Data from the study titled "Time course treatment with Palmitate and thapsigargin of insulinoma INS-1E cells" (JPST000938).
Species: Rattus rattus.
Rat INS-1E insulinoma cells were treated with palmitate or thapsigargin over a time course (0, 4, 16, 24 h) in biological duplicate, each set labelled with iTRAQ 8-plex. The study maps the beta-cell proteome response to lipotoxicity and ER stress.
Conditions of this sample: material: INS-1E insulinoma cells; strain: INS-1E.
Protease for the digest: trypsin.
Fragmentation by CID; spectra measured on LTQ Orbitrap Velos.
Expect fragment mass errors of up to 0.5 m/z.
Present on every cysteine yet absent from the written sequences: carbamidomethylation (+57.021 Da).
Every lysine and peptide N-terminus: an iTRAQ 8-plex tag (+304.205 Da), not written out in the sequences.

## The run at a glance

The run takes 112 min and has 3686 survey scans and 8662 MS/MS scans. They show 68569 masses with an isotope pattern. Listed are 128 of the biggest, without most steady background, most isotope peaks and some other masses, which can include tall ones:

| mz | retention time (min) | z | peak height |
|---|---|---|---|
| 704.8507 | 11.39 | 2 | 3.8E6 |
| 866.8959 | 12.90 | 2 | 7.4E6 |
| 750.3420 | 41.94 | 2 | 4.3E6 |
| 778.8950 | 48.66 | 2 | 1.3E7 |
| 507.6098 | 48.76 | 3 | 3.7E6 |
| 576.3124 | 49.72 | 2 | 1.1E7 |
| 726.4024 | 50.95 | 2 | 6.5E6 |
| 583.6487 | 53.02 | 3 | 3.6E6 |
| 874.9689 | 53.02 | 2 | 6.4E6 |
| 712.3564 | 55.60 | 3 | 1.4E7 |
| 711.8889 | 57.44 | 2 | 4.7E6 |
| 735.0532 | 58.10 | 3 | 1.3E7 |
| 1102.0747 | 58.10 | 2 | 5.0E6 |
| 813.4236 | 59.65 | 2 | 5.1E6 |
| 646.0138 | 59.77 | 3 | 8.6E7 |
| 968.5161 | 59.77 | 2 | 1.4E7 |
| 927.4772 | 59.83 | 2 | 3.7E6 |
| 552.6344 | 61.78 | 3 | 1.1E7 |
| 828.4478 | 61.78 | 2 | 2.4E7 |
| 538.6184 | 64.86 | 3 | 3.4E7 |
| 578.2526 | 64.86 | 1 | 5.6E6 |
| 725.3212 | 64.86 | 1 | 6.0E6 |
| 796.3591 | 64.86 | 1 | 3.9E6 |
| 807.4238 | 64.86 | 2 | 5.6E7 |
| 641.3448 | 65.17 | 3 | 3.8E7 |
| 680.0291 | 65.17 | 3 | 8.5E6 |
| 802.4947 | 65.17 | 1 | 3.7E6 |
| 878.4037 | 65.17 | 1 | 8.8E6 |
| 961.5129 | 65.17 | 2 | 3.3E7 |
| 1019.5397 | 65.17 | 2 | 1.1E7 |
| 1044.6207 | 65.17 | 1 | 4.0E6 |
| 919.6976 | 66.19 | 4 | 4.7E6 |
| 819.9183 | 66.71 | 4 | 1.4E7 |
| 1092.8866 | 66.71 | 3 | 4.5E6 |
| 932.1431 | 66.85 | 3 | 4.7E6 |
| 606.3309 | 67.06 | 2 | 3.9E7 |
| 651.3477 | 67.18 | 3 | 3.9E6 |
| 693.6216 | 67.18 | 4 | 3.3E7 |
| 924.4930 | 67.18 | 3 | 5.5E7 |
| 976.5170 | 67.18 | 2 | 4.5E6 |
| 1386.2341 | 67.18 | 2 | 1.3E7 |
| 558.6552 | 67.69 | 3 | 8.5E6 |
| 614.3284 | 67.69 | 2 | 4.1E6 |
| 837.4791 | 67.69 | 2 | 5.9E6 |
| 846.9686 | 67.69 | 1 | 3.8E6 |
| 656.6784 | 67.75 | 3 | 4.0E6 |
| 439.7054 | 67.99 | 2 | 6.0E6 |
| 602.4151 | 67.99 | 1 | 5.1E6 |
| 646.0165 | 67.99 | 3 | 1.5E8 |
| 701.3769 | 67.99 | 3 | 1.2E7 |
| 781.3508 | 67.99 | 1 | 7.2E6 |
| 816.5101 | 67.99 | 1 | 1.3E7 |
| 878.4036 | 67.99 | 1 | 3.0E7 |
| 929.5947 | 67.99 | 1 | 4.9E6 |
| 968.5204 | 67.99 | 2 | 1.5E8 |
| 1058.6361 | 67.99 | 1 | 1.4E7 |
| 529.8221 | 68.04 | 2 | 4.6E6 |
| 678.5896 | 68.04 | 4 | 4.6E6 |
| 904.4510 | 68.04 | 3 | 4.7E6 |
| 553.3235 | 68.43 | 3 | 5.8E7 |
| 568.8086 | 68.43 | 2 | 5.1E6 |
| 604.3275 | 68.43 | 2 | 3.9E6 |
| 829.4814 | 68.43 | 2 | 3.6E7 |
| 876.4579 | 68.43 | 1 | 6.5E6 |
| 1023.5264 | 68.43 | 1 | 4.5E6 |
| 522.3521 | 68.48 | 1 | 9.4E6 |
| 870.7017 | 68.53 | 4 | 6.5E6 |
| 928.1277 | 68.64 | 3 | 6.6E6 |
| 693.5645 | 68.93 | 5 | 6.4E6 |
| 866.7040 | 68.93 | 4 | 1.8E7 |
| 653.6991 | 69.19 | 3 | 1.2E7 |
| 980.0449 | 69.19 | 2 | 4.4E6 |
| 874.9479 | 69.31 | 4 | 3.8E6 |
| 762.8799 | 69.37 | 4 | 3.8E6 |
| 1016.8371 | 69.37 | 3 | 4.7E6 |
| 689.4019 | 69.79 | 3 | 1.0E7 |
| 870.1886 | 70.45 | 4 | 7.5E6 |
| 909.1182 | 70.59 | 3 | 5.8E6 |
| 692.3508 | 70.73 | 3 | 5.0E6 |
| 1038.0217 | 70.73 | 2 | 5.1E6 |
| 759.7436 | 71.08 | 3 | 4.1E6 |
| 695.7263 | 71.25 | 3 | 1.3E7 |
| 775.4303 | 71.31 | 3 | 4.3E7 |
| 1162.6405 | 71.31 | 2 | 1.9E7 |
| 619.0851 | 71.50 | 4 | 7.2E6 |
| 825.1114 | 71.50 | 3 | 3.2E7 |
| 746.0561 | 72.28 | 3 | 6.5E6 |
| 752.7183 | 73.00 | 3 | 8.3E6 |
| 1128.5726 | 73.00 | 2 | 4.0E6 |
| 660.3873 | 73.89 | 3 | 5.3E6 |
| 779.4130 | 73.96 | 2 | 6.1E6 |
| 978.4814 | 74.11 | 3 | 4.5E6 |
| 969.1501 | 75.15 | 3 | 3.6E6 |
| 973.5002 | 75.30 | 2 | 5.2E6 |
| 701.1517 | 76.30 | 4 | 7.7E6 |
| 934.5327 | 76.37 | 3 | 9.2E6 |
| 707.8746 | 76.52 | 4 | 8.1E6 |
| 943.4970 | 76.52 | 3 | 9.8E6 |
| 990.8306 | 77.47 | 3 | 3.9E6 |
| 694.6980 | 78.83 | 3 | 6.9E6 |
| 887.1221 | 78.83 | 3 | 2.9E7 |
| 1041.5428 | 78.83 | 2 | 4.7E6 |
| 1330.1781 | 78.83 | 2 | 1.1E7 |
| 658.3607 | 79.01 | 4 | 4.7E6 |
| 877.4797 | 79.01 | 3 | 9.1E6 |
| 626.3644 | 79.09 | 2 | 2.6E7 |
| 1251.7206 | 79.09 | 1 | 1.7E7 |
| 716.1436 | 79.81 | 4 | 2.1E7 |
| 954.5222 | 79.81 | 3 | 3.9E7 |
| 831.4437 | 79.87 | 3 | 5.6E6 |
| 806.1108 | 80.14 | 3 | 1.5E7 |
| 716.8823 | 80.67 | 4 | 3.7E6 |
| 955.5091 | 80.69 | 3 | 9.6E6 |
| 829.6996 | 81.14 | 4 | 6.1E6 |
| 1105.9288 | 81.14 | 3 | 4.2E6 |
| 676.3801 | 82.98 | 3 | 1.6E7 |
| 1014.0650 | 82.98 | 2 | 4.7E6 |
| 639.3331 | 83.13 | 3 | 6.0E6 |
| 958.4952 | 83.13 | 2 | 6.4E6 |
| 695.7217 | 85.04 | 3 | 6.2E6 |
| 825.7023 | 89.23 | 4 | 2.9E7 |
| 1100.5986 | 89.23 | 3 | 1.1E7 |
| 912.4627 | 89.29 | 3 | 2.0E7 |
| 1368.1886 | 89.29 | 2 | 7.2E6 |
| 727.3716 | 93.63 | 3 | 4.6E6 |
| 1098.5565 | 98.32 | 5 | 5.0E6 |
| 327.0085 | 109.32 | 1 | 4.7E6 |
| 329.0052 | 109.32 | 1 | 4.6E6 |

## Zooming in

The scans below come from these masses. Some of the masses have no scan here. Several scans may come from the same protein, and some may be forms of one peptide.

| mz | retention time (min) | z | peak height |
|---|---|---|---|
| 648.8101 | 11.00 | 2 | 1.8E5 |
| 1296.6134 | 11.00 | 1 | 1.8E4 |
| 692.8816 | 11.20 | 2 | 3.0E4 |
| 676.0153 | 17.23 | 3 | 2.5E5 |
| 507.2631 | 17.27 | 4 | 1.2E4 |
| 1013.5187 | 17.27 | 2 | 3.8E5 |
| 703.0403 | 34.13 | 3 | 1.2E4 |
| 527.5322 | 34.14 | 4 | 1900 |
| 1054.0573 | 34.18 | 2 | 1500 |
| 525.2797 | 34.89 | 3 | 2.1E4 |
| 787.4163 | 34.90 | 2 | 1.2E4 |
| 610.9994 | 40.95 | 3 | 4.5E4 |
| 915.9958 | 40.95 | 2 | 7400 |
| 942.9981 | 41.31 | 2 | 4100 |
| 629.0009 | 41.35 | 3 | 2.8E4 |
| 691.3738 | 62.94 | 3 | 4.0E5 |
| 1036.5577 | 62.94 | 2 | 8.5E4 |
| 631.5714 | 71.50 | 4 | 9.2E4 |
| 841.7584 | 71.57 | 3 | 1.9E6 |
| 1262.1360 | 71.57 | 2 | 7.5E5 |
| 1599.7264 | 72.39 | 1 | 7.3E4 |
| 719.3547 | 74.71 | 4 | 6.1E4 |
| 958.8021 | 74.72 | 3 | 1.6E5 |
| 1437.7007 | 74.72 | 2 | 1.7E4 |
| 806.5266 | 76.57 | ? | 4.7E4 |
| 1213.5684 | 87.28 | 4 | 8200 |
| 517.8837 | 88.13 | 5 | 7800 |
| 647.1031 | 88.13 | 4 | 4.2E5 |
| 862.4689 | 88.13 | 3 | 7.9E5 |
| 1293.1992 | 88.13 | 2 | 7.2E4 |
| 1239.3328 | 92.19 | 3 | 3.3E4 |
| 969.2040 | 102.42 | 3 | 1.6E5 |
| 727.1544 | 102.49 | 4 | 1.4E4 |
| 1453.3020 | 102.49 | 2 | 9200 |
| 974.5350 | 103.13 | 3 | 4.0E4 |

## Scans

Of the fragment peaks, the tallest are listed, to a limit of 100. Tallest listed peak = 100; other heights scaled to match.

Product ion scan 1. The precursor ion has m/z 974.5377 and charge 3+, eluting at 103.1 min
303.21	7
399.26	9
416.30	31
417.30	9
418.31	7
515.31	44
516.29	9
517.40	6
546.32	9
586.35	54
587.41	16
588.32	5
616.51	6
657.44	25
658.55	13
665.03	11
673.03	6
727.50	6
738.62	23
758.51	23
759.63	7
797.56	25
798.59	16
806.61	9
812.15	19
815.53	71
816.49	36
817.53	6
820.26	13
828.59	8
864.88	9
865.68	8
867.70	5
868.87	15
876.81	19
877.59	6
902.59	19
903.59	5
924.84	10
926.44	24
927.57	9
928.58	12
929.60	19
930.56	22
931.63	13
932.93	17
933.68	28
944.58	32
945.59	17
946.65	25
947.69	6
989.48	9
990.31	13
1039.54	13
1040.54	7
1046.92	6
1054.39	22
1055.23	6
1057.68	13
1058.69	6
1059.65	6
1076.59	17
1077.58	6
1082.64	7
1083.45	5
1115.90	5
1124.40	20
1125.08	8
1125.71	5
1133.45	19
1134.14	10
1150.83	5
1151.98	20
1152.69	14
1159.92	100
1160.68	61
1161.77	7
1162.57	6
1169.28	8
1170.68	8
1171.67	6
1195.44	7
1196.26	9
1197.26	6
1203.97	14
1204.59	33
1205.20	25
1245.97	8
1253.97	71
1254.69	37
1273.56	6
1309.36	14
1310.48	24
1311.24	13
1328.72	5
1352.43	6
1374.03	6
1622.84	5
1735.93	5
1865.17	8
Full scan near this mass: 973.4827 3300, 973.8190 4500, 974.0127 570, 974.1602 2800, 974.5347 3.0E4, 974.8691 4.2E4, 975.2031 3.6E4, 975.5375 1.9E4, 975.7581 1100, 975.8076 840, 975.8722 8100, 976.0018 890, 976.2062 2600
Peptide matches: unknown

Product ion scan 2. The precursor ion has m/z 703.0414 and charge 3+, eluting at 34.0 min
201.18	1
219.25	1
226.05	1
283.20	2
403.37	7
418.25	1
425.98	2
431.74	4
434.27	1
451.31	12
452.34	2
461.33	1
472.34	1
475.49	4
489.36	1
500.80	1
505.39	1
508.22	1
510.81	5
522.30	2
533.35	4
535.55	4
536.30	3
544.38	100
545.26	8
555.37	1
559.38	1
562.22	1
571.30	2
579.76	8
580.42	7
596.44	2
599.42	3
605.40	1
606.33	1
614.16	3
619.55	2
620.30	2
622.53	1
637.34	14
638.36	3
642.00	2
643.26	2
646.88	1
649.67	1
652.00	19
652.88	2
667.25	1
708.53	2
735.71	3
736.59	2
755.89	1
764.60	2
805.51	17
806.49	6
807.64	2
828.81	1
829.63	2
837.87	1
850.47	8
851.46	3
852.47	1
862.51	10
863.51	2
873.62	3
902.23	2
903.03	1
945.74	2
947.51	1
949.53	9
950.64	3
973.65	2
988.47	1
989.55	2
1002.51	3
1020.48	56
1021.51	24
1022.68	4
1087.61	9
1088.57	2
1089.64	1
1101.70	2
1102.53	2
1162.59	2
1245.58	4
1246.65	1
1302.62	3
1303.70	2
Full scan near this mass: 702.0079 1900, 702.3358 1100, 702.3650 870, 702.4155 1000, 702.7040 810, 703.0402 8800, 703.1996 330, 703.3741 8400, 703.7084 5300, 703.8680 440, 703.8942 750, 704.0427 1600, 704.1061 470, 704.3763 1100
Peptide matches:
1) EATEDVAPQGPAGEK (prob. 99%)
Annotated peaks: 403.37 y5^2, 431.74 y6^2, 451.31 y1, 452.34 y1 iso1, 510.81 b7^2, 544.38 y8^2, 579.76 y9^2, 580.42 y2, 637.34 y3, 638.36 y3 iso1, 652.00 b10^2, 708.53 y4, 805.51 y5, 806.49 y5 iso1, 850.47 b5, 851.46 b5 iso1, 862.51 y6, 863.51 y6 iso1, 949.53 b6, 950.64 b6 iso1, 1002.51 b7-H2O, 1020.48 b7, 1021.51 b7 iso1, 1087.61 y8, 1088.57 y8 iso1, 1245.58 b9, 1246.65 b9 iso1, 1302.62 b10, 1303.70 b10 iso1

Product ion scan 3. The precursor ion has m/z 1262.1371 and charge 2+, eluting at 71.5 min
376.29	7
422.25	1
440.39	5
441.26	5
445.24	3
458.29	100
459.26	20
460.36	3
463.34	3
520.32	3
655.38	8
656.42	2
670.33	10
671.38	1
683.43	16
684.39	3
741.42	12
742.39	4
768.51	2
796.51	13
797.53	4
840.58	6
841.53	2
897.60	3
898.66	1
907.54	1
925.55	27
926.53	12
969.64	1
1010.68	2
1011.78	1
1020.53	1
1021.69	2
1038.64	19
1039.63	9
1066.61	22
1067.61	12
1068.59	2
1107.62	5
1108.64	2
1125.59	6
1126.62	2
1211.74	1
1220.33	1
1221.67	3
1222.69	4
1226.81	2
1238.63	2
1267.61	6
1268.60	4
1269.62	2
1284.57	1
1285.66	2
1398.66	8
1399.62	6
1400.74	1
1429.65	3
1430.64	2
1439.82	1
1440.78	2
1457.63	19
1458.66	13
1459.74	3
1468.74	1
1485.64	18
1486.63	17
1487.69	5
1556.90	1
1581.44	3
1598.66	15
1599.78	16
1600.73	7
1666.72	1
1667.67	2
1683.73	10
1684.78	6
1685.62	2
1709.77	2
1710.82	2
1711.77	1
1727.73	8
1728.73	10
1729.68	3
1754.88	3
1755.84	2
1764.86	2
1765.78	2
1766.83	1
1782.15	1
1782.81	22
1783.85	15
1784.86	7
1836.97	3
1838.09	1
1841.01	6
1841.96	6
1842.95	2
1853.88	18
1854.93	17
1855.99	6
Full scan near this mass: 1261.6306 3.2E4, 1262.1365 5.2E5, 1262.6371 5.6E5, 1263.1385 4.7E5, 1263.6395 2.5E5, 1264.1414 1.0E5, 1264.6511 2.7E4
Peptide matches:
1) ASGYLELSNW(diox)PEVAPDPSVR (prob. 90%)
Annotated peaks: 376.29 b1, 440.39 y4-H2O, 445.24 b2-H2O, 458.29 y4, 459.26 y4 iso1, 463.34 b2, 520.32 b3, 655.38 a4, 670.33 y6, 671.38 y6 iso1, 683.43 b4, 684.39 b4 iso1, 741.42 y7, 742.39 y7 iso1, 768.51 a5, 796.51 b5, 797.53 b5 iso1, 840.58 y8, 841.53 y8 iso1, 897.60 a6, 925.55 b6, 926.53 b6 iso1, 1038.64 b7, 1039.63 b7 iso1, 1066.61 y10, 1067.61 y10 iso1, 1107.62 b8-H2O, 1108.64 b8-H2O iso1, 1125.59 b8, 1126.62 b8 iso1, 1221.67 b9-H2O, 1222.69 b9-NH3, 1267.61 y11-NH3, 1268.60 y11-NH3 iso1, 1398.66 y12, 1399.62 y12 iso1, 1429.65 a10, 1457.63 b10, 1458.66 b10 iso1, 1485.64 y13, 1486.63 y13 iso1, 1598.66 y14, 1599.78 y14 iso1, 1683.73 b12, 1684.78 b12 iso1, 1710.82 y15-NH3, 1711.77 y15-NH3 iso1, 1727.73 y15, 1728.73 y15 iso1, 1754.88 a13, 1765.78 b13-NH3, 1766.83 b13-NH3 iso1, 1782.81 b13, 1783.85 b13 iso1, 1836.97 b14-NH3, 1838.09 b14-NH3 iso1, 1841.01 y16, 1841.96 y16 iso1, 1853.88 b14, 1854.93 b14 iso1

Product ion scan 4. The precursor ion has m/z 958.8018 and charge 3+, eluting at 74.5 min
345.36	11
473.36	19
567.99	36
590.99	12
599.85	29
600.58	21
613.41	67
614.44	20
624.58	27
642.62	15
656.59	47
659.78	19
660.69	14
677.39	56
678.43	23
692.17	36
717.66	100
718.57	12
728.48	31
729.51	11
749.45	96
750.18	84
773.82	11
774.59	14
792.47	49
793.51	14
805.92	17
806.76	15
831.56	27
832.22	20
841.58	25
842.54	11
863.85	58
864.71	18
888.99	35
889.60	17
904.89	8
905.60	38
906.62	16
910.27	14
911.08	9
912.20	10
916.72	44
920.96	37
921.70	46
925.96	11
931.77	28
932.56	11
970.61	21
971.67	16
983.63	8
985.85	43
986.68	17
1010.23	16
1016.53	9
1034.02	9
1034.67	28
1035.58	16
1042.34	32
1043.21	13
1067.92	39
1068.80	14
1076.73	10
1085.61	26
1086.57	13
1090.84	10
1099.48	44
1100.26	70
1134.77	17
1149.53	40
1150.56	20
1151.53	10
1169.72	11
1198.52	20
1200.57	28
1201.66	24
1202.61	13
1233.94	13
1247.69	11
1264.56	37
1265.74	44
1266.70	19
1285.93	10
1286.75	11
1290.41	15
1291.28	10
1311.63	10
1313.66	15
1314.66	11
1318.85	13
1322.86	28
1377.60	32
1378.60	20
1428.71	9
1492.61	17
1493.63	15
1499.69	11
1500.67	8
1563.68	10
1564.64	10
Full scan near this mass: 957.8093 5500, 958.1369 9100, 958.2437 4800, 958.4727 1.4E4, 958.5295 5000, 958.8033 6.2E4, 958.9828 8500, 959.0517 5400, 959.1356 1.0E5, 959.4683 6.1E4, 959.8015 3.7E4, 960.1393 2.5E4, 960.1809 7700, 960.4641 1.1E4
Peptide matches:
1) VREM(ox)FSQLADLDDELDGM(ox)GAIGR (prob. 99%)
Annotated peaks: 345.36 b3^2 or y3, 473.36 y5, 599.85 b7^2, 656.59 b8^2, 677.39 y7, 678.43 y7 iso1, 692.17 b9^2, 749.45 b10^2, 792.47 y8, 793.51 y8 iso1, 805.92 b11^2, 863.85 b12^2, 905.60 y9, 906.62 y9 iso1, 920.96 b13^2, 983.63 b5, 985.85 b14^2, 1016.53 y10-H2O, 1034.67 y10, 1035.58 y10 iso1, 1042.34 b15^2, 1099.48 b16^2, 1149.53 y11, 1150.56 y11 iso1, 1264.56 y12, 1265.74 b20^2, 1311.63 b8, 1377.60 y13, 1378.60 y13 iso1, 1492.61 y14, 1493.63 y14 iso1, 1563.68 y15, 1564.64 y15 iso1

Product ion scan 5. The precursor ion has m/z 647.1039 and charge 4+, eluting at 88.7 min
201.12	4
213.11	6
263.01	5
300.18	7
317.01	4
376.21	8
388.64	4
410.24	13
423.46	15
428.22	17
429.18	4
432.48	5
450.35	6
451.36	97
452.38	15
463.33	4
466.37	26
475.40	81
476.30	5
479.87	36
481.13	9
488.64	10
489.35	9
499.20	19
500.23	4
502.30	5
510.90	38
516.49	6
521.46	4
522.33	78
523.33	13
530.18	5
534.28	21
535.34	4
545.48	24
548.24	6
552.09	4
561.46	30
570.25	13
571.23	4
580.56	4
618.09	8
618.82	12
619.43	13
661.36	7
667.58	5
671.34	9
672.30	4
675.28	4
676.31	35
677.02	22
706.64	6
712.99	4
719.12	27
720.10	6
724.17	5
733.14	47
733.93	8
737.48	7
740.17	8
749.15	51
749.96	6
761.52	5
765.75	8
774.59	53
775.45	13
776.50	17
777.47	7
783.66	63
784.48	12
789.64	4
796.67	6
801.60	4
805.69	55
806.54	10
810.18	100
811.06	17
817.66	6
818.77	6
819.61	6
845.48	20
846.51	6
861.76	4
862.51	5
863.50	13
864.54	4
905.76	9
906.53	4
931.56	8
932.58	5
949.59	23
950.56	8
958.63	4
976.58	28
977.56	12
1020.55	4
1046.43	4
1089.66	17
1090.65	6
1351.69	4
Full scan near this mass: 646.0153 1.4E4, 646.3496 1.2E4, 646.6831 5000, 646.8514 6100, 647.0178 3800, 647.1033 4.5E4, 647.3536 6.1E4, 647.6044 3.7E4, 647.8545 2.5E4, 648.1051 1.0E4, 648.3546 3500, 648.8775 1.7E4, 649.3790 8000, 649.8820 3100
Peptide matches:
1) GTALESLIM(ox)DITAPDSQAK (prob. 99%)
Annotated peaks: 451.36 y1, 452.38 y1 iso1, 463.33 b2, 475.40 y6^2, 510.90 y7^2, 522.33 y2, 523.33 y2 iso1, 534.28 b3, 535.34 b3 iso1, 545.48 b8^2, 561.46 y8^2, 618.09 y9^2, 618.82 b9^2, 676.31 b10^2, 733.14 b11^2, 737.48 y4, 749.15 y11^2, 774.59 b12-H2O^2, 776.50 b5, 777.47 b5 iso1, 783.66 b12^2, 805.69 y12^2, 810.18 b13-H2O^2, 845.48 b6-H2O, 846.51 b6-H2O iso1, 863.50 b6, 864.54 b6 iso1, 905.76 y14^2, 931.56 y6-H2O, 949.59 y6, 950.56 y6 iso1, 958.63 b7-H2O, 976.58 b7, 977.56 b7 iso1, 1020.55 y7, 1089.66 b8, 1090.65 b8 iso1, 1351.69 b10

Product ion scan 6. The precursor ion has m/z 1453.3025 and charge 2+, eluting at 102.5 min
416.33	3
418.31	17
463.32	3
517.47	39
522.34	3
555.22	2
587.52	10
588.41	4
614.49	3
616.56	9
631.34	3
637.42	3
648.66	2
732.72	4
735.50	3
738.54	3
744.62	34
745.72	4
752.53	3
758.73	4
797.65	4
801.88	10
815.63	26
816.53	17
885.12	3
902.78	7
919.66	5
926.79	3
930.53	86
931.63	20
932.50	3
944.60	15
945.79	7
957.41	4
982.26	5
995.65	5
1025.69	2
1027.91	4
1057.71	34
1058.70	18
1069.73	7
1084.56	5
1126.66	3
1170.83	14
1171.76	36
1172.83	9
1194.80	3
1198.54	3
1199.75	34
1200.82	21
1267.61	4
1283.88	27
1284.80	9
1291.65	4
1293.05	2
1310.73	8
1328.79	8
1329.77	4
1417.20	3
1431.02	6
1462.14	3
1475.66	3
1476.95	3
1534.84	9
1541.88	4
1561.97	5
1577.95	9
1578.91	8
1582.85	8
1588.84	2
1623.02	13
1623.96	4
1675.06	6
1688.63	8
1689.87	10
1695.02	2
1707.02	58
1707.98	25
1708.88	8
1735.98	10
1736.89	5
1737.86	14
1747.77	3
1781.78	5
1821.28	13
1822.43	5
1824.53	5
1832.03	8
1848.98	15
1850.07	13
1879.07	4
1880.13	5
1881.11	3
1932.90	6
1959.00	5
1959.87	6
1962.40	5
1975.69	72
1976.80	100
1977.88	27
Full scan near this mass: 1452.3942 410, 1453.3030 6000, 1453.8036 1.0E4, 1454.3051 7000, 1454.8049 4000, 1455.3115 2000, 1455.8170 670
Peptide matches:
1) IVVQGEPGDEFFIILEGTAAVLQR (prob. 99%)
Annotated peaks: 416.33 y3, 418.31 b1, 517.47 b2, 616.56 b3, 744.62 b4, 745.72 b4 iso1, 797.65 y8-H2O, 815.63 y8, 816.53 y8 iso1, 930.53 b6, 931.63 b6 iso1, 944.60 y9, 945.79 y9 iso1, 1057.71 y10, 1058.70 y10 iso1, 1170.83 y11, 1171.76 a9, 1199.75 b9, 1200.82 b9 iso1, 1283.88 y12, 1284.80 y12 iso1, 1310.73 b10-H2O, 1328.79 b10, 1329.77 b10 iso1, 1431.02 y13, 1577.95 y14, 1578.91 y14 iso1, 1623.02 b12, 1623.96 b12 iso1, 1707.02 y15, 1707.98 y15 iso1, 1735.98 b13, 1736.89 b13 iso1, 1832.03 b14-NH3, 1848.98 b14, 1850.07 b14 iso1, 1879.07 y17, 1880.13 y17 iso1

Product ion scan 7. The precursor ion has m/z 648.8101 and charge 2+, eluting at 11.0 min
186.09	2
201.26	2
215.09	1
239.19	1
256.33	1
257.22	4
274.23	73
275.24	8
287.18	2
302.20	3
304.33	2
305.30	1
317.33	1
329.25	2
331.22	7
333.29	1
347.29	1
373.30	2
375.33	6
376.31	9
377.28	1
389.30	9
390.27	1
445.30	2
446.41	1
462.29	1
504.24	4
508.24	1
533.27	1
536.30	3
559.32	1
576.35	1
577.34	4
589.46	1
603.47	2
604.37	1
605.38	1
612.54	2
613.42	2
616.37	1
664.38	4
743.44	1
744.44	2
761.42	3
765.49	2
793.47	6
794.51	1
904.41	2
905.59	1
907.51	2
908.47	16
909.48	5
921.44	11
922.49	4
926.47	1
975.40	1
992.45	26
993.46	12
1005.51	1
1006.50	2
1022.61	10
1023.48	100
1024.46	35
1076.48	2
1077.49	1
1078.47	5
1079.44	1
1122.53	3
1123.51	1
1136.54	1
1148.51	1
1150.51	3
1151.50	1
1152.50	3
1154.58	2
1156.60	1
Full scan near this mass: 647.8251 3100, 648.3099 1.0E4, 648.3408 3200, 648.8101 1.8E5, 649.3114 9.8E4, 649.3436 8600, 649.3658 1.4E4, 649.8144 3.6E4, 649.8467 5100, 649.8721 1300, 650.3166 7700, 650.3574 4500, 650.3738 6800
Peptide matches:
1) ACQEDDVR (prob. 99%)
Annotated peaks: 257.22 y2-NH3, 274.23 y2, 376.31 b1, 377.28 b1 iso1, 389.30 y3, 390.27 y3 iso1, 504.24 y4, 536.30 b2, 664.38 b3, 761.42 y6, 793.47 b4, 794.51 b4 iso1, 904.41 y7-NH3, 905.59 y7-NH3 iso1, 908.47 b5, 909.48 b5 iso1, 921.44 y7, 922.49 y7 iso1, 1006.50 b6-NH3, 1023.48 b6, 1024.46 b6 iso1, 1122.53 b7, 1123.51 b7 iso1

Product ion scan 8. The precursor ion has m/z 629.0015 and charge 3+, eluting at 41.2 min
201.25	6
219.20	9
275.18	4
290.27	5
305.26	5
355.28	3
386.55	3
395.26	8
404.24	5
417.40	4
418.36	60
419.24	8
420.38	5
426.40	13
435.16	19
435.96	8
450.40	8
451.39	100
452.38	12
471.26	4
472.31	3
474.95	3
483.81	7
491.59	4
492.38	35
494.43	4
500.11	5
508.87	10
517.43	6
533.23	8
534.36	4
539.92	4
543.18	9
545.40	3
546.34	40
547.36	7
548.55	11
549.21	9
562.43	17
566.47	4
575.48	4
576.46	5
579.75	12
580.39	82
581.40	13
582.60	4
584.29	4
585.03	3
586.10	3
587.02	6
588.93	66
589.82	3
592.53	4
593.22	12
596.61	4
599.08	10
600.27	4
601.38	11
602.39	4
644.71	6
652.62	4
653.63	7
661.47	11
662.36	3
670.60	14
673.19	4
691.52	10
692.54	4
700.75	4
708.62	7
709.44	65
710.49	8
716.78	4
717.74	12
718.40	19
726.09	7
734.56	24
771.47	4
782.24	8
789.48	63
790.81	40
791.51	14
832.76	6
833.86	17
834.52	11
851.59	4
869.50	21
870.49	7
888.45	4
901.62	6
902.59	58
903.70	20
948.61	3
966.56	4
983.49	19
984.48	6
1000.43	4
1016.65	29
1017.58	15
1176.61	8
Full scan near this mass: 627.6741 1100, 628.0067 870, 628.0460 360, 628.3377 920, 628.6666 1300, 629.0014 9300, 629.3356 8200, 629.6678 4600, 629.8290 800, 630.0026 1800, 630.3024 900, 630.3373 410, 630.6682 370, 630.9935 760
Peptide matches:
1) IQN(deam)GALNCEEK (prob. 98%)
Annotated peaks: 395.26 b5^2, 418.36 b1, 419.24 b1 iso1, 435.16 y4^2, 451.39 y1, 452.38 y1 iso1, 492.38 y5^2, 508.87 b7^2, 546.34 b2, 547.36 b2 iso1, 549.21 y6^2, 562.43 y2-H2O, 579.75 b8-H2O^2, 580.39 y2, 581.40 y2 iso1, 588.93 b8^2, 661.47 b3 or y9-H2O^2, 670.60 y9^2, 691.52 y3-H2O, 692.54 y3-H2O iso1, 709.44 y3, 710.49 y3 iso1, 717.74 b10^2, 718.40 b4, 734.56 y10^2, 771.47 b5-H2O, 789.48 b5, 869.50 y4, 870.49 y4 iso1, 902.59 b6, 903.70 b6 iso1, 983.49 y5, 984.48 y5 iso1, 1016.65 b7, 1017.58 b7 iso1, 1176.61 b8

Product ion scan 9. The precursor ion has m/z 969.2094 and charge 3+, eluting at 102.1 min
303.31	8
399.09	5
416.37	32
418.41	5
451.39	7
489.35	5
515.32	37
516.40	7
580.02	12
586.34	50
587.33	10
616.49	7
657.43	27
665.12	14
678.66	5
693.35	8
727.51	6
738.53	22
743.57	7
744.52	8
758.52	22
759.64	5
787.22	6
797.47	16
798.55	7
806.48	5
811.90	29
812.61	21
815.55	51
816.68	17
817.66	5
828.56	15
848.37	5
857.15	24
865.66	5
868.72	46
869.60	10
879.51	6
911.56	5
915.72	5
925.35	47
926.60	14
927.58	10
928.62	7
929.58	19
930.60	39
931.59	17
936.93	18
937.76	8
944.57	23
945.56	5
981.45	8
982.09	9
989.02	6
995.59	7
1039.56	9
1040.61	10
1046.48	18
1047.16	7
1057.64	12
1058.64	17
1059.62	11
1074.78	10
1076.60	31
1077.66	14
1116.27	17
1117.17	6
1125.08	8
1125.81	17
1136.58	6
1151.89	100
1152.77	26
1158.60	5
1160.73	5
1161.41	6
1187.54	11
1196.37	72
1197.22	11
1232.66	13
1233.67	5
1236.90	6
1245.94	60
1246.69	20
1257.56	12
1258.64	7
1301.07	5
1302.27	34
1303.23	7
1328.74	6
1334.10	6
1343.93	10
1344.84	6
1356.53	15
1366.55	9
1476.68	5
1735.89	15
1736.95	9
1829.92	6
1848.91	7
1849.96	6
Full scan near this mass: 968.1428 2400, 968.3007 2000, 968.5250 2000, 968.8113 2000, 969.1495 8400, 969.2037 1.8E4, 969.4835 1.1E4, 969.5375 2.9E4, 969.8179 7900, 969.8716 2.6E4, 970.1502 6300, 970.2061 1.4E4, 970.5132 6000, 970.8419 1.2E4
Same neutral mass as scan 6, at another charge and at about the same time. Shared peaks include that scan's b6, b10, b13, b14, y3, y8, y9 and y10.
Peptide matches:
1) IVVQGEPGDEFFIILEGTAAVLQR (prob. 90%)
Annotated peaks: 303.31 y2, 416.37 y3, 418.41 b1, 489.35 a2, 515.32 y4, 516.40 y4 iso1, 586.34 y5, 587.33 y5 iso1, 616.49 b3, 657.43 y6, 665.12 b10^2, 727.51 b4-NH3, 738.53 b11^2, 744.52 b4, 758.52 y7, 759.64 y7 iso1, 797.47 y8-H2O, 811.90 b12^2, 815.55 y8, 816.68 y8 iso1, 868.72 b13^2, 911.56 y16^2, 925.35 b14^2, 926.60 y9-H2O, 930.60 b6, 931.59 b6 iso1, 944.57 y9, 945.56 y9 iso1, 1039.56 y10-H2O, 1040.61 y10-NH3, 1046.48 b16^2, 1057.64 y10, 1074.78 b17^2, 1116.27 b18-H2O^2, 1125.08 b18^2, 1136.58 y21-H2O^2, 1151.89 b19-H2O^2, 1160.73 b19^2, 1196.37 b20^2, 1236.90 b21-H2O^2, 1245.94 b21^2, 1302.27 b22^2, 1328.74 b10, 1366.55 b23^2, 1735.89 b13, 1736.95 b13 iso1, 1848.91 b14, 1849.96 b14 iso1

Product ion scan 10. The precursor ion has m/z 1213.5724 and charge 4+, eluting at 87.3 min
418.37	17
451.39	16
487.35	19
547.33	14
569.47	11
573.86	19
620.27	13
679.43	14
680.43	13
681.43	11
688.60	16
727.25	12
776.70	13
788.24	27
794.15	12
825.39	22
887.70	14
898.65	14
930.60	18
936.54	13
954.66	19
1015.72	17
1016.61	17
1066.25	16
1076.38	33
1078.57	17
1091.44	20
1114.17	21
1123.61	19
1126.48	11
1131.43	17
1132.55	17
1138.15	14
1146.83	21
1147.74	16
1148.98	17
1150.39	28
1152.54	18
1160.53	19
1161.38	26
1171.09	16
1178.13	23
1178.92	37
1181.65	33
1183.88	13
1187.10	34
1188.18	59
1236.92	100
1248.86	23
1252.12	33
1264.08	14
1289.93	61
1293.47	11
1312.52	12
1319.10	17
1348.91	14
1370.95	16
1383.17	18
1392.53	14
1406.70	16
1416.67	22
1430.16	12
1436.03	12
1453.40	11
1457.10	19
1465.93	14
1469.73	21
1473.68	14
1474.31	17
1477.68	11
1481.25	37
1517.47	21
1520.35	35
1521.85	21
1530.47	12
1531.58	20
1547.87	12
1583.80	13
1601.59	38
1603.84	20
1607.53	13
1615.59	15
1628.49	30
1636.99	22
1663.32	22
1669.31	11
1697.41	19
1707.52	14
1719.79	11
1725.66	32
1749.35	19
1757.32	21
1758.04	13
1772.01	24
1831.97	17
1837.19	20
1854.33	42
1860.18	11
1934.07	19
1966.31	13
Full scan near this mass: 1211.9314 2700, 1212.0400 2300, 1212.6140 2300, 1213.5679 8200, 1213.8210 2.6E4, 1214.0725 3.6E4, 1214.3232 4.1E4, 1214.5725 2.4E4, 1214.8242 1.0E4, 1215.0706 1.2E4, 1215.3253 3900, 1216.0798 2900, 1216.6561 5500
Peptide matches:
1) EICSGNSSQCAPNVHKMDGYSCDGTQGICFGGRCK picked at isotope +1 (prob. 80%)
Annotated peaks: 451.39 y1, 547.33 b2, 679.43 a3, 1114.17 y17^2, 1236.92 y19^2, 1312.52 b18^2, 1453.40 y20^2, 1469.73 y10-NH3, 1521.85 y21^2, 1603.84 b23^2, 1628.49 y23^2, 1831.97 b28^2

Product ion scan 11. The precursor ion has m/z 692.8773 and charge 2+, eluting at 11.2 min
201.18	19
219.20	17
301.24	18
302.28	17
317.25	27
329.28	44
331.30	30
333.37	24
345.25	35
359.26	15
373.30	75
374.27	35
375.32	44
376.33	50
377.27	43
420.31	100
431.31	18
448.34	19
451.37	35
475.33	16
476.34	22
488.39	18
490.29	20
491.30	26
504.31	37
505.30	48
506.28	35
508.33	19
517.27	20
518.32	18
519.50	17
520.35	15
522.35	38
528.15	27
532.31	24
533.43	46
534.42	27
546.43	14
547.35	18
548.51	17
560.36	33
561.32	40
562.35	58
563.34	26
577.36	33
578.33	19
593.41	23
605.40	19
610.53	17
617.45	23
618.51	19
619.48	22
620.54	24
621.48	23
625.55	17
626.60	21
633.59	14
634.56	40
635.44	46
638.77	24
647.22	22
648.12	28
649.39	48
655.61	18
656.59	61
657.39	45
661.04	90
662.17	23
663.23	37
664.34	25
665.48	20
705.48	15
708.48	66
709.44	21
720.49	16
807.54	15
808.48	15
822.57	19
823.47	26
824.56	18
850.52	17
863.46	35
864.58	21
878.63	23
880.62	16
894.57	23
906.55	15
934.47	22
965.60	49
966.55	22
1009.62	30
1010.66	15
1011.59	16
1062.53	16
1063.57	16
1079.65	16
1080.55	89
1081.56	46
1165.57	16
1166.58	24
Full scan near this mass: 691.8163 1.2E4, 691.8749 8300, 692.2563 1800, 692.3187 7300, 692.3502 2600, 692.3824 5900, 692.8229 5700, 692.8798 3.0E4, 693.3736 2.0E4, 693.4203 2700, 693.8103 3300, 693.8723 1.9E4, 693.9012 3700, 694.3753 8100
Peptide matches:
1) DAADGEAK (prob. 99%)
Annotated peaks: 420.31 b1, 451.37 y1, 491.30 b2, 504.31 y2-H2O, 522.35 y2, 562.35 b3, 563.34 b3 iso1, 708.48 y4, 709.44 y4 iso1, 823.47 y5, 863.46 b6, 864.58 b6 iso1, 894.57 y6, 934.47 b7, 965.60 y7, 966.55 y7 iso1

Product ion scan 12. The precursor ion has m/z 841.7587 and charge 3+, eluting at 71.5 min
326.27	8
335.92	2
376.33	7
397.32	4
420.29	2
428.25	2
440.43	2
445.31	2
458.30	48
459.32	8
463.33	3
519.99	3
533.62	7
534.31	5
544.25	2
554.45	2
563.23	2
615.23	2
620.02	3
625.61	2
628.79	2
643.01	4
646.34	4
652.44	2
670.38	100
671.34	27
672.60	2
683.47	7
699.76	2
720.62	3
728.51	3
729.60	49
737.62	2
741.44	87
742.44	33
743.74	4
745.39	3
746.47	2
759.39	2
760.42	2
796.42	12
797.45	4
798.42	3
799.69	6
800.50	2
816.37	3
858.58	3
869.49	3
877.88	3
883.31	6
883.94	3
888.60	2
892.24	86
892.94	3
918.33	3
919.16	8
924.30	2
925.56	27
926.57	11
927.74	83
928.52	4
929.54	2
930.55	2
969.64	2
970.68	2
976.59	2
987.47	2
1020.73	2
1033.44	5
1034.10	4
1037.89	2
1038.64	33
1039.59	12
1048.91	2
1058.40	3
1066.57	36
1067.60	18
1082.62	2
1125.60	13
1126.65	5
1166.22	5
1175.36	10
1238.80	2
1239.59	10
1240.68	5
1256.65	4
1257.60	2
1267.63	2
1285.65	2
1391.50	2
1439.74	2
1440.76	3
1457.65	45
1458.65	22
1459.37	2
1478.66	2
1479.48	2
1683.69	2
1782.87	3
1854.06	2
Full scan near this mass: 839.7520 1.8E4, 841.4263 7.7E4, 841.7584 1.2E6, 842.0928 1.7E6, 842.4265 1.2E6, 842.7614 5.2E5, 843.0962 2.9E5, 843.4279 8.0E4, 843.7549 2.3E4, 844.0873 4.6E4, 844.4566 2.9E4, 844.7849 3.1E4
The same neutral mass as scan 3, in a different charge state and at about the same time. The peaks in common include scan 3's b6, b7, b10, b13, y4, y6, y7 and y10.
Peptide matches:
1) ASGYLELSNW(diox)PEVAPDPSVR (prob. 90%)
Annotated peaks: 376.33 b1, 445.31 b2-H2O, 458.30 y4, 459.32 y4 iso1, 463.33 b2, 643.01 y11^2, 670.38 y6, 671.34 y6 iso1, 683.47 b4, 729.60 b10^2, 741.44 y7, 742.44 y7 iso1, 796.42 b5, 797.45 b5 iso1, 892.24 b13^2, 925.56 b6, 926.57 b6 iso1, 927.74 b14^2, 969.64 y9, 970.68 y9 iso1, 1033.44 b16^2, 1038.64 b7, 1039.59 b7 iso1, 1066.57 y10, 1067.60 y10 iso1, 1125.60 b8 or b18^2, 1166.22 b19-H2O^2, 1175.36 b19^2, 1239.59 b9, 1240.68 b9 iso1, 1439.74 b10-H2O, 1440.76 b10-NH3, 1457.65 b10, 1458.65 b10 iso1, 1782.87 b13

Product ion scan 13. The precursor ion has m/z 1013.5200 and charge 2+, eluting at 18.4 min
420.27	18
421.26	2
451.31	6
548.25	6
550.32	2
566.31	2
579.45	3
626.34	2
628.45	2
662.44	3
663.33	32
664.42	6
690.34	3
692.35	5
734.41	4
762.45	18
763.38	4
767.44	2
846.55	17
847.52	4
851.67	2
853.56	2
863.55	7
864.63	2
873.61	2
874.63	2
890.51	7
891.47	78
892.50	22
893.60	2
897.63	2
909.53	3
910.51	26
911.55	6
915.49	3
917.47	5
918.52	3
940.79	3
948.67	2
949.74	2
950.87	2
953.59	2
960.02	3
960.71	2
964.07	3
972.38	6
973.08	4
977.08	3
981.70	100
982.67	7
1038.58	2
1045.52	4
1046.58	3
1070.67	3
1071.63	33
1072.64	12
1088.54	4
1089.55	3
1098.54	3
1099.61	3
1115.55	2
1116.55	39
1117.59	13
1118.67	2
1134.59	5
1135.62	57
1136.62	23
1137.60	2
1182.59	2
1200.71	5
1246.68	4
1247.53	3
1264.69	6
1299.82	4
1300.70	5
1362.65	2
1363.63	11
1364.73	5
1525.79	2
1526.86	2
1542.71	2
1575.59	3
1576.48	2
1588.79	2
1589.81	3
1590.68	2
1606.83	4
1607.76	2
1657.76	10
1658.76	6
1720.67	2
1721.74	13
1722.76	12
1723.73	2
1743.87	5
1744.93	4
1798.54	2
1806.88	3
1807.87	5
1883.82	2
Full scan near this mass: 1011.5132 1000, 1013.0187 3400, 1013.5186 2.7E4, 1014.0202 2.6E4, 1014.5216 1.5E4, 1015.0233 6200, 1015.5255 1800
Peptide matches:
1) DQDVEPGAPSM(ox)GAK (prob. 99%)
Annotated peaks: 420.27 b1, 421.26 b1 iso1, 451.31 y1, 548.25 b2, 579.45 y3, 663.33 b3, 664.42 b3 iso1, 734.41 a4, 762.45 b4, 763.38 b4 iso1, 891.47 b5, 910.51 y6, 911.55 y6 iso1, 981.70 y7, 982.67 y7 iso1, 1038.58 y8, 1045.52 b7, 1046.58 b7 iso1, 1088.54 a8, 1098.54 b8-H2O, 1116.55 b8, 1135.62 y9, 1136.62 y9 iso1, 1246.68 y10-H2O, 1247.53 y10-H2O iso1, 1264.69 y10, 1300.70 b10, 1363.63 y11, 1364.73 y11 iso1, 1588.79 y13-H2O, 1589.81 y13-NH3, 1590.68 y13-NH3 iso1, 1606.83 y13, 1607.76 y13 iso1

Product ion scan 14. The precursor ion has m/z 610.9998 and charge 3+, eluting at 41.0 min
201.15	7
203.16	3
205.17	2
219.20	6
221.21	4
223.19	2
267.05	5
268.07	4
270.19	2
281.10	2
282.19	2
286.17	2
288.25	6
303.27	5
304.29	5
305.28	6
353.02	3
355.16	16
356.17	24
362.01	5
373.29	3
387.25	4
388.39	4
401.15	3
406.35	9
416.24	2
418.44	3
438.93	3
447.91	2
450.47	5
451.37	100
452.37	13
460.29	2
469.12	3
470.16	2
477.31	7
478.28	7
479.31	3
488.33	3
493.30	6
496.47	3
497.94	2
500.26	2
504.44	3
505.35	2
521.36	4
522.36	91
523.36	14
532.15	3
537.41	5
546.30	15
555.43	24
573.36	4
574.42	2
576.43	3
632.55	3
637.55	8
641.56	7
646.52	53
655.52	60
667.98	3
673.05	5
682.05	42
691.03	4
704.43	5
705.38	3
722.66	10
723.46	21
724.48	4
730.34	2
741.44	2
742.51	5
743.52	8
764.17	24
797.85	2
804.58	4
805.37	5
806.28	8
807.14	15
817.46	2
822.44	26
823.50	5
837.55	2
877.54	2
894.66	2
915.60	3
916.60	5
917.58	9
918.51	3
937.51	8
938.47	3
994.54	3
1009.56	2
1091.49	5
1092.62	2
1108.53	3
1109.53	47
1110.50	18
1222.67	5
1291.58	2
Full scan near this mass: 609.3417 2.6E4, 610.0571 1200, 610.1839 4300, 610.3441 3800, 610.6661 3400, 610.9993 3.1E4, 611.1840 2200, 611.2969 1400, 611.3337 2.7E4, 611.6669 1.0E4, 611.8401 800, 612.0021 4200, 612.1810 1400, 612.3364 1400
Peptide matches:
1) TSTEVDGDLSAK (prob. 99%)
Annotated peaks: 406.35 b1, 447.91 y6^2, 451.37 y1, 452.37 y1 iso1, 493.30 b2, 522.36 y2, 523.36 y2 iso1, 646.52 b10-H2O^2, 655.52 b10^2, 682.05 b11-H2O^2, 722.66 y4, 723.46 b4, 724.48 b4 iso1, 822.44 b5, 823.50 b5 iso1, 837.55 y5, 894.66 y6, 937.51 b6, 938.47 b6 iso1, 994.54 b7, 1009.56 y7, 1109.53 b8, 1110.50 b8 iso1, 1222.67 b9

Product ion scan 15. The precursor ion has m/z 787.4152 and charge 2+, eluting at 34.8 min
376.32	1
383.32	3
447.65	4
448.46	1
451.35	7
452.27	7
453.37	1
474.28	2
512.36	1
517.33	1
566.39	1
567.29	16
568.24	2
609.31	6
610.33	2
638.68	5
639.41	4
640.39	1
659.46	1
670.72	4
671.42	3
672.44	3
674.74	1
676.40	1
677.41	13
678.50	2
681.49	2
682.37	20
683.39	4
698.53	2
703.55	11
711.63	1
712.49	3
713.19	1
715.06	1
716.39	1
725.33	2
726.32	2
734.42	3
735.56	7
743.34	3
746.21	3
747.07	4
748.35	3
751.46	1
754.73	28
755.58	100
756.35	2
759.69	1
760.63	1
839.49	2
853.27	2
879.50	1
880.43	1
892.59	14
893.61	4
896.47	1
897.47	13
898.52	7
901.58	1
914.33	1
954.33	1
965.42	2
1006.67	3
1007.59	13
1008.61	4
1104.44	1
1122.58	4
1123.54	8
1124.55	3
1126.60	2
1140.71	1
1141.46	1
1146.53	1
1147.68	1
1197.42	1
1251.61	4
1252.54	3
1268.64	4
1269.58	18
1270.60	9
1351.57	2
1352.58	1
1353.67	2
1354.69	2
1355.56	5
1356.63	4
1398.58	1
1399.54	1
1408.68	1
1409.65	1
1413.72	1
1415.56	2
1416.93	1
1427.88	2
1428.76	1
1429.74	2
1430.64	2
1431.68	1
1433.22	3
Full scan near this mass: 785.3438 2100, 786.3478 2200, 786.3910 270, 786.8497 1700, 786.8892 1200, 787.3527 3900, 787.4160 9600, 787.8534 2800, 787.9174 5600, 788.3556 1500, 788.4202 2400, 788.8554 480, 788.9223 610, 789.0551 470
Peptide matches:
1) FDDTNPEK (prob. 95%)
Annotated peaks: 451.35 y1, 452.27 b1, 453.37 b1 iso1, 567.29 b2, 568.24 b2 iso1, 677.41 y3, 678.50 y3 iso1, 682.37 b3, 683.39 b3 iso1, 892.59 y5, 893.61 y5 iso1, 897.47 b5, 898.52 b5 iso1, 1007.59 y6, 1008.61 y6 iso1, 1122.58 y7, 1123.54 b7, 1124.55 b7 iso1

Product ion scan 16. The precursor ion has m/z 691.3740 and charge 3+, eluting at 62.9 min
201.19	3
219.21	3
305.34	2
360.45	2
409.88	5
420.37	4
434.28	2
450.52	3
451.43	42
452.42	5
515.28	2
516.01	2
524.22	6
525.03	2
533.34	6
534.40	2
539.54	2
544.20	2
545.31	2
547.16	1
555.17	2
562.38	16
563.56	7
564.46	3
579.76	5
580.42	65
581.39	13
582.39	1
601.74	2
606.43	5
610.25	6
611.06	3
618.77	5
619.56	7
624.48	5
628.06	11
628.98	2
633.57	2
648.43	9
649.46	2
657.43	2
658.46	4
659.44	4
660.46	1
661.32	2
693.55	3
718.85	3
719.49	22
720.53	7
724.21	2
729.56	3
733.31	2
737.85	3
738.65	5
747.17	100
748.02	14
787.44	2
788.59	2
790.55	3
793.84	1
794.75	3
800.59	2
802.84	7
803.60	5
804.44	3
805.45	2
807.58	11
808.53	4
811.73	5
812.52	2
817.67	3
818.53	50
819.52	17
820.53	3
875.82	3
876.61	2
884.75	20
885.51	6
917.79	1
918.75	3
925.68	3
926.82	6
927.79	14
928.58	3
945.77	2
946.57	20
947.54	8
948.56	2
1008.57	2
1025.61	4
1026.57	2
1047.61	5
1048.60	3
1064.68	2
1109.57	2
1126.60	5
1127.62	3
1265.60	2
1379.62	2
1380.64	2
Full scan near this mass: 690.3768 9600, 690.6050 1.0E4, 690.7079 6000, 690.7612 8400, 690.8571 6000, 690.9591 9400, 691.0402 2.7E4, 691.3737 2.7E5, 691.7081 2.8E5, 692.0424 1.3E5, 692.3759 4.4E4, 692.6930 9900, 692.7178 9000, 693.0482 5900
Peptide matches:
1) DIDAVQTW(diox)NLEK (prob. 90%)
Annotated peaks: 420.37 b1, 451.43 y1, 452.42 y1 iso1, 533.34 b2, 534.40 b2 iso1, 562.38 y2-H2O, 563.56 y2-H2O iso1, 580.42 y2, 581.39 y2 iso1, 628.06 y7^2, 633.57 b8^2, 648.43 b3, 649.46 b3 iso1, 693.55 y3, 719.49 b4, 720.53 b4 iso1, 747.17 b10^2, 807.58 y4, 808.53 y4 iso1, 818.53 b5, 819.52 b5 iso1, 946.57 b6, 947.54 b6 iso1, 1025.61 y5, 1026.57 y5 iso1, 1047.61 b7, 1048.60 b7 iso1, 1126.60 y6, 1127.62 y6 iso1

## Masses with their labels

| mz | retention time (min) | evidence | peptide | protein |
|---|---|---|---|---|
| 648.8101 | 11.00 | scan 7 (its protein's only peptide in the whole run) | ACQEDDVR | Ints3 (rests on one peptide) |
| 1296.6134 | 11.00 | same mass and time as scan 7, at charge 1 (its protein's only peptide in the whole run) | ACQEDDVR | Ints3 (rests on one peptide) |
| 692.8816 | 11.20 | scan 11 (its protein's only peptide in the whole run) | DAADGEAK | Basp1 (rests on one peptide) |
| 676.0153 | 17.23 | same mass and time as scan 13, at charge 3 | DQDVEPGAPSM(ox)GAK | Eprs1 |
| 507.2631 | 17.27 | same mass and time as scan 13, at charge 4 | DQDVEPGAPSM(ox)GAK | Eprs1 |
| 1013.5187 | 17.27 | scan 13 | DQDVEPGAPSM(ox)GAK | Eprs1 |
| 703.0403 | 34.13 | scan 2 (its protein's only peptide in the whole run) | EATEDVAPQGPAGEK | Amph (rests on one peptide) |
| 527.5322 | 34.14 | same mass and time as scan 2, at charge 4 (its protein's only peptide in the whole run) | EATEDVAPQGPAGEK | Amph (rests on one peptide) |
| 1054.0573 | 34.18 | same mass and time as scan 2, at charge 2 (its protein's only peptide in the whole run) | EATEDVAPQGPAGEK | Amph (rests on one peptide) |
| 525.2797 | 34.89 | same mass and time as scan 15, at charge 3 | FDDTNPEK | Eprs1 |
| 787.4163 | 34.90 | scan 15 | FDDTNPEK | Eprs1 |
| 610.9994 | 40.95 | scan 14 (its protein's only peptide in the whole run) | TSTEVDGDLSAK | Myo9b (rests on one peptide) |
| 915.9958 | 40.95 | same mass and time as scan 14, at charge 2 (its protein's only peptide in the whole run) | TSTEVDGDLSAK | Myo9b (rests on one peptide) |
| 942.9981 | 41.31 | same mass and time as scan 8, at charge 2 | IQN(deam)GALNCEEK | Macf1 |
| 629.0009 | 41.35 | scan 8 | IQN(deam)GALNCEEK | Macf1 |
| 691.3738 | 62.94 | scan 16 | DIDAVQTW(diox)NLEK | Macf1 |
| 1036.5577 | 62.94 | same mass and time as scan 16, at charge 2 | DIDAVQTW(diox)NLEK | Macf1 |
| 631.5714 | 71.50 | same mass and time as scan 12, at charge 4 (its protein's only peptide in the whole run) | ASGYLELSNW(diox)PEVAPDPSVR | Ap3b1 (rests on one peptide) |
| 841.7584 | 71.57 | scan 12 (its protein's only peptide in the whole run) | ASGYLELSNW(diox)PEVAPDPSVR | Ap3b1 (rests on one peptide) |
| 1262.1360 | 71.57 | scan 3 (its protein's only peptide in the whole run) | ASGYLELSNW(diox)PEVAPDPSVR | Ap3b1 (rests on one peptide) |
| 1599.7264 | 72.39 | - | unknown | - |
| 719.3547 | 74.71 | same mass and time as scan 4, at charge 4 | VREM(ox)FSQLADLDDELDGM(ox)GAIGR | Macf1 |
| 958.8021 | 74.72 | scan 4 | VREM(ox)FSQLADLDDELDGM(ox)GAIGR | Macf1 |
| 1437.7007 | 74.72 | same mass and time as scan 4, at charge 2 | VREM(ox)FSQLADLDDELDGM(ox)GAIGR | Macf1 |
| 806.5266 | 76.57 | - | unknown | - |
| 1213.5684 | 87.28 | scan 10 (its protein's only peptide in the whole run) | EICSGNSSQCAPNVHKMDGYSCDGTQGICFGGRCK picked at isotope +1 (uncertain) | Adam22, if the peptide is right (rests on one peptide) |
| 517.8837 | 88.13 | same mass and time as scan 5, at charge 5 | GTALESLIM(ox)DITAPDSQAK | Macf1 |
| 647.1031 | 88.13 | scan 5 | GTALESLIM(ox)DITAPDSQAK | Macf1 |
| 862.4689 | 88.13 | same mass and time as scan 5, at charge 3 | GTALESLIM(ox)DITAPDSQAK | Macf1 |
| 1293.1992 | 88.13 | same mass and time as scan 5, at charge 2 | GTALESLIM(ox)DITAPDSQAK | Macf1 |
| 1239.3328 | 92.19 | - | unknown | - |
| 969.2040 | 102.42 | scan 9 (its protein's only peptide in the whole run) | IVVQGEPGDEFFIILEGTAAVLQR | Prkar1a (rests on one peptide) |
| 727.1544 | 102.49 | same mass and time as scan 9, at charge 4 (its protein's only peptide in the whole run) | IVVQGEPGDEFFIILEGTAAVLQR | Prkar1a (rests on one peptide) |
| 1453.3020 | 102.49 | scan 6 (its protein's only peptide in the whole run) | IVVQGEPGDEFFIILEGTAAVLQR | Prkar1a (rests on one peptide) |
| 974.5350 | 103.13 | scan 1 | unknown | - |

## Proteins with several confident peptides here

- Scans 4, 5, 8 and 16: 4 peptides of Microtubule-actin cross-linking factor 1 (Macf1, D3ZHV2, Rattus norvegicus). These scans cover residues 436-446, 966-977, 2323-2341 and 3066-3088 of its 5430 residues.
- Scans 13 and 15: 2 peptides of Bifunctional glutamate/proline--tRNA ligase (Eprs1, A0A8I6GJ92, Rattus norvegicus). These scans cover residues 236-243 and 1471-1484 of its 1519 residues.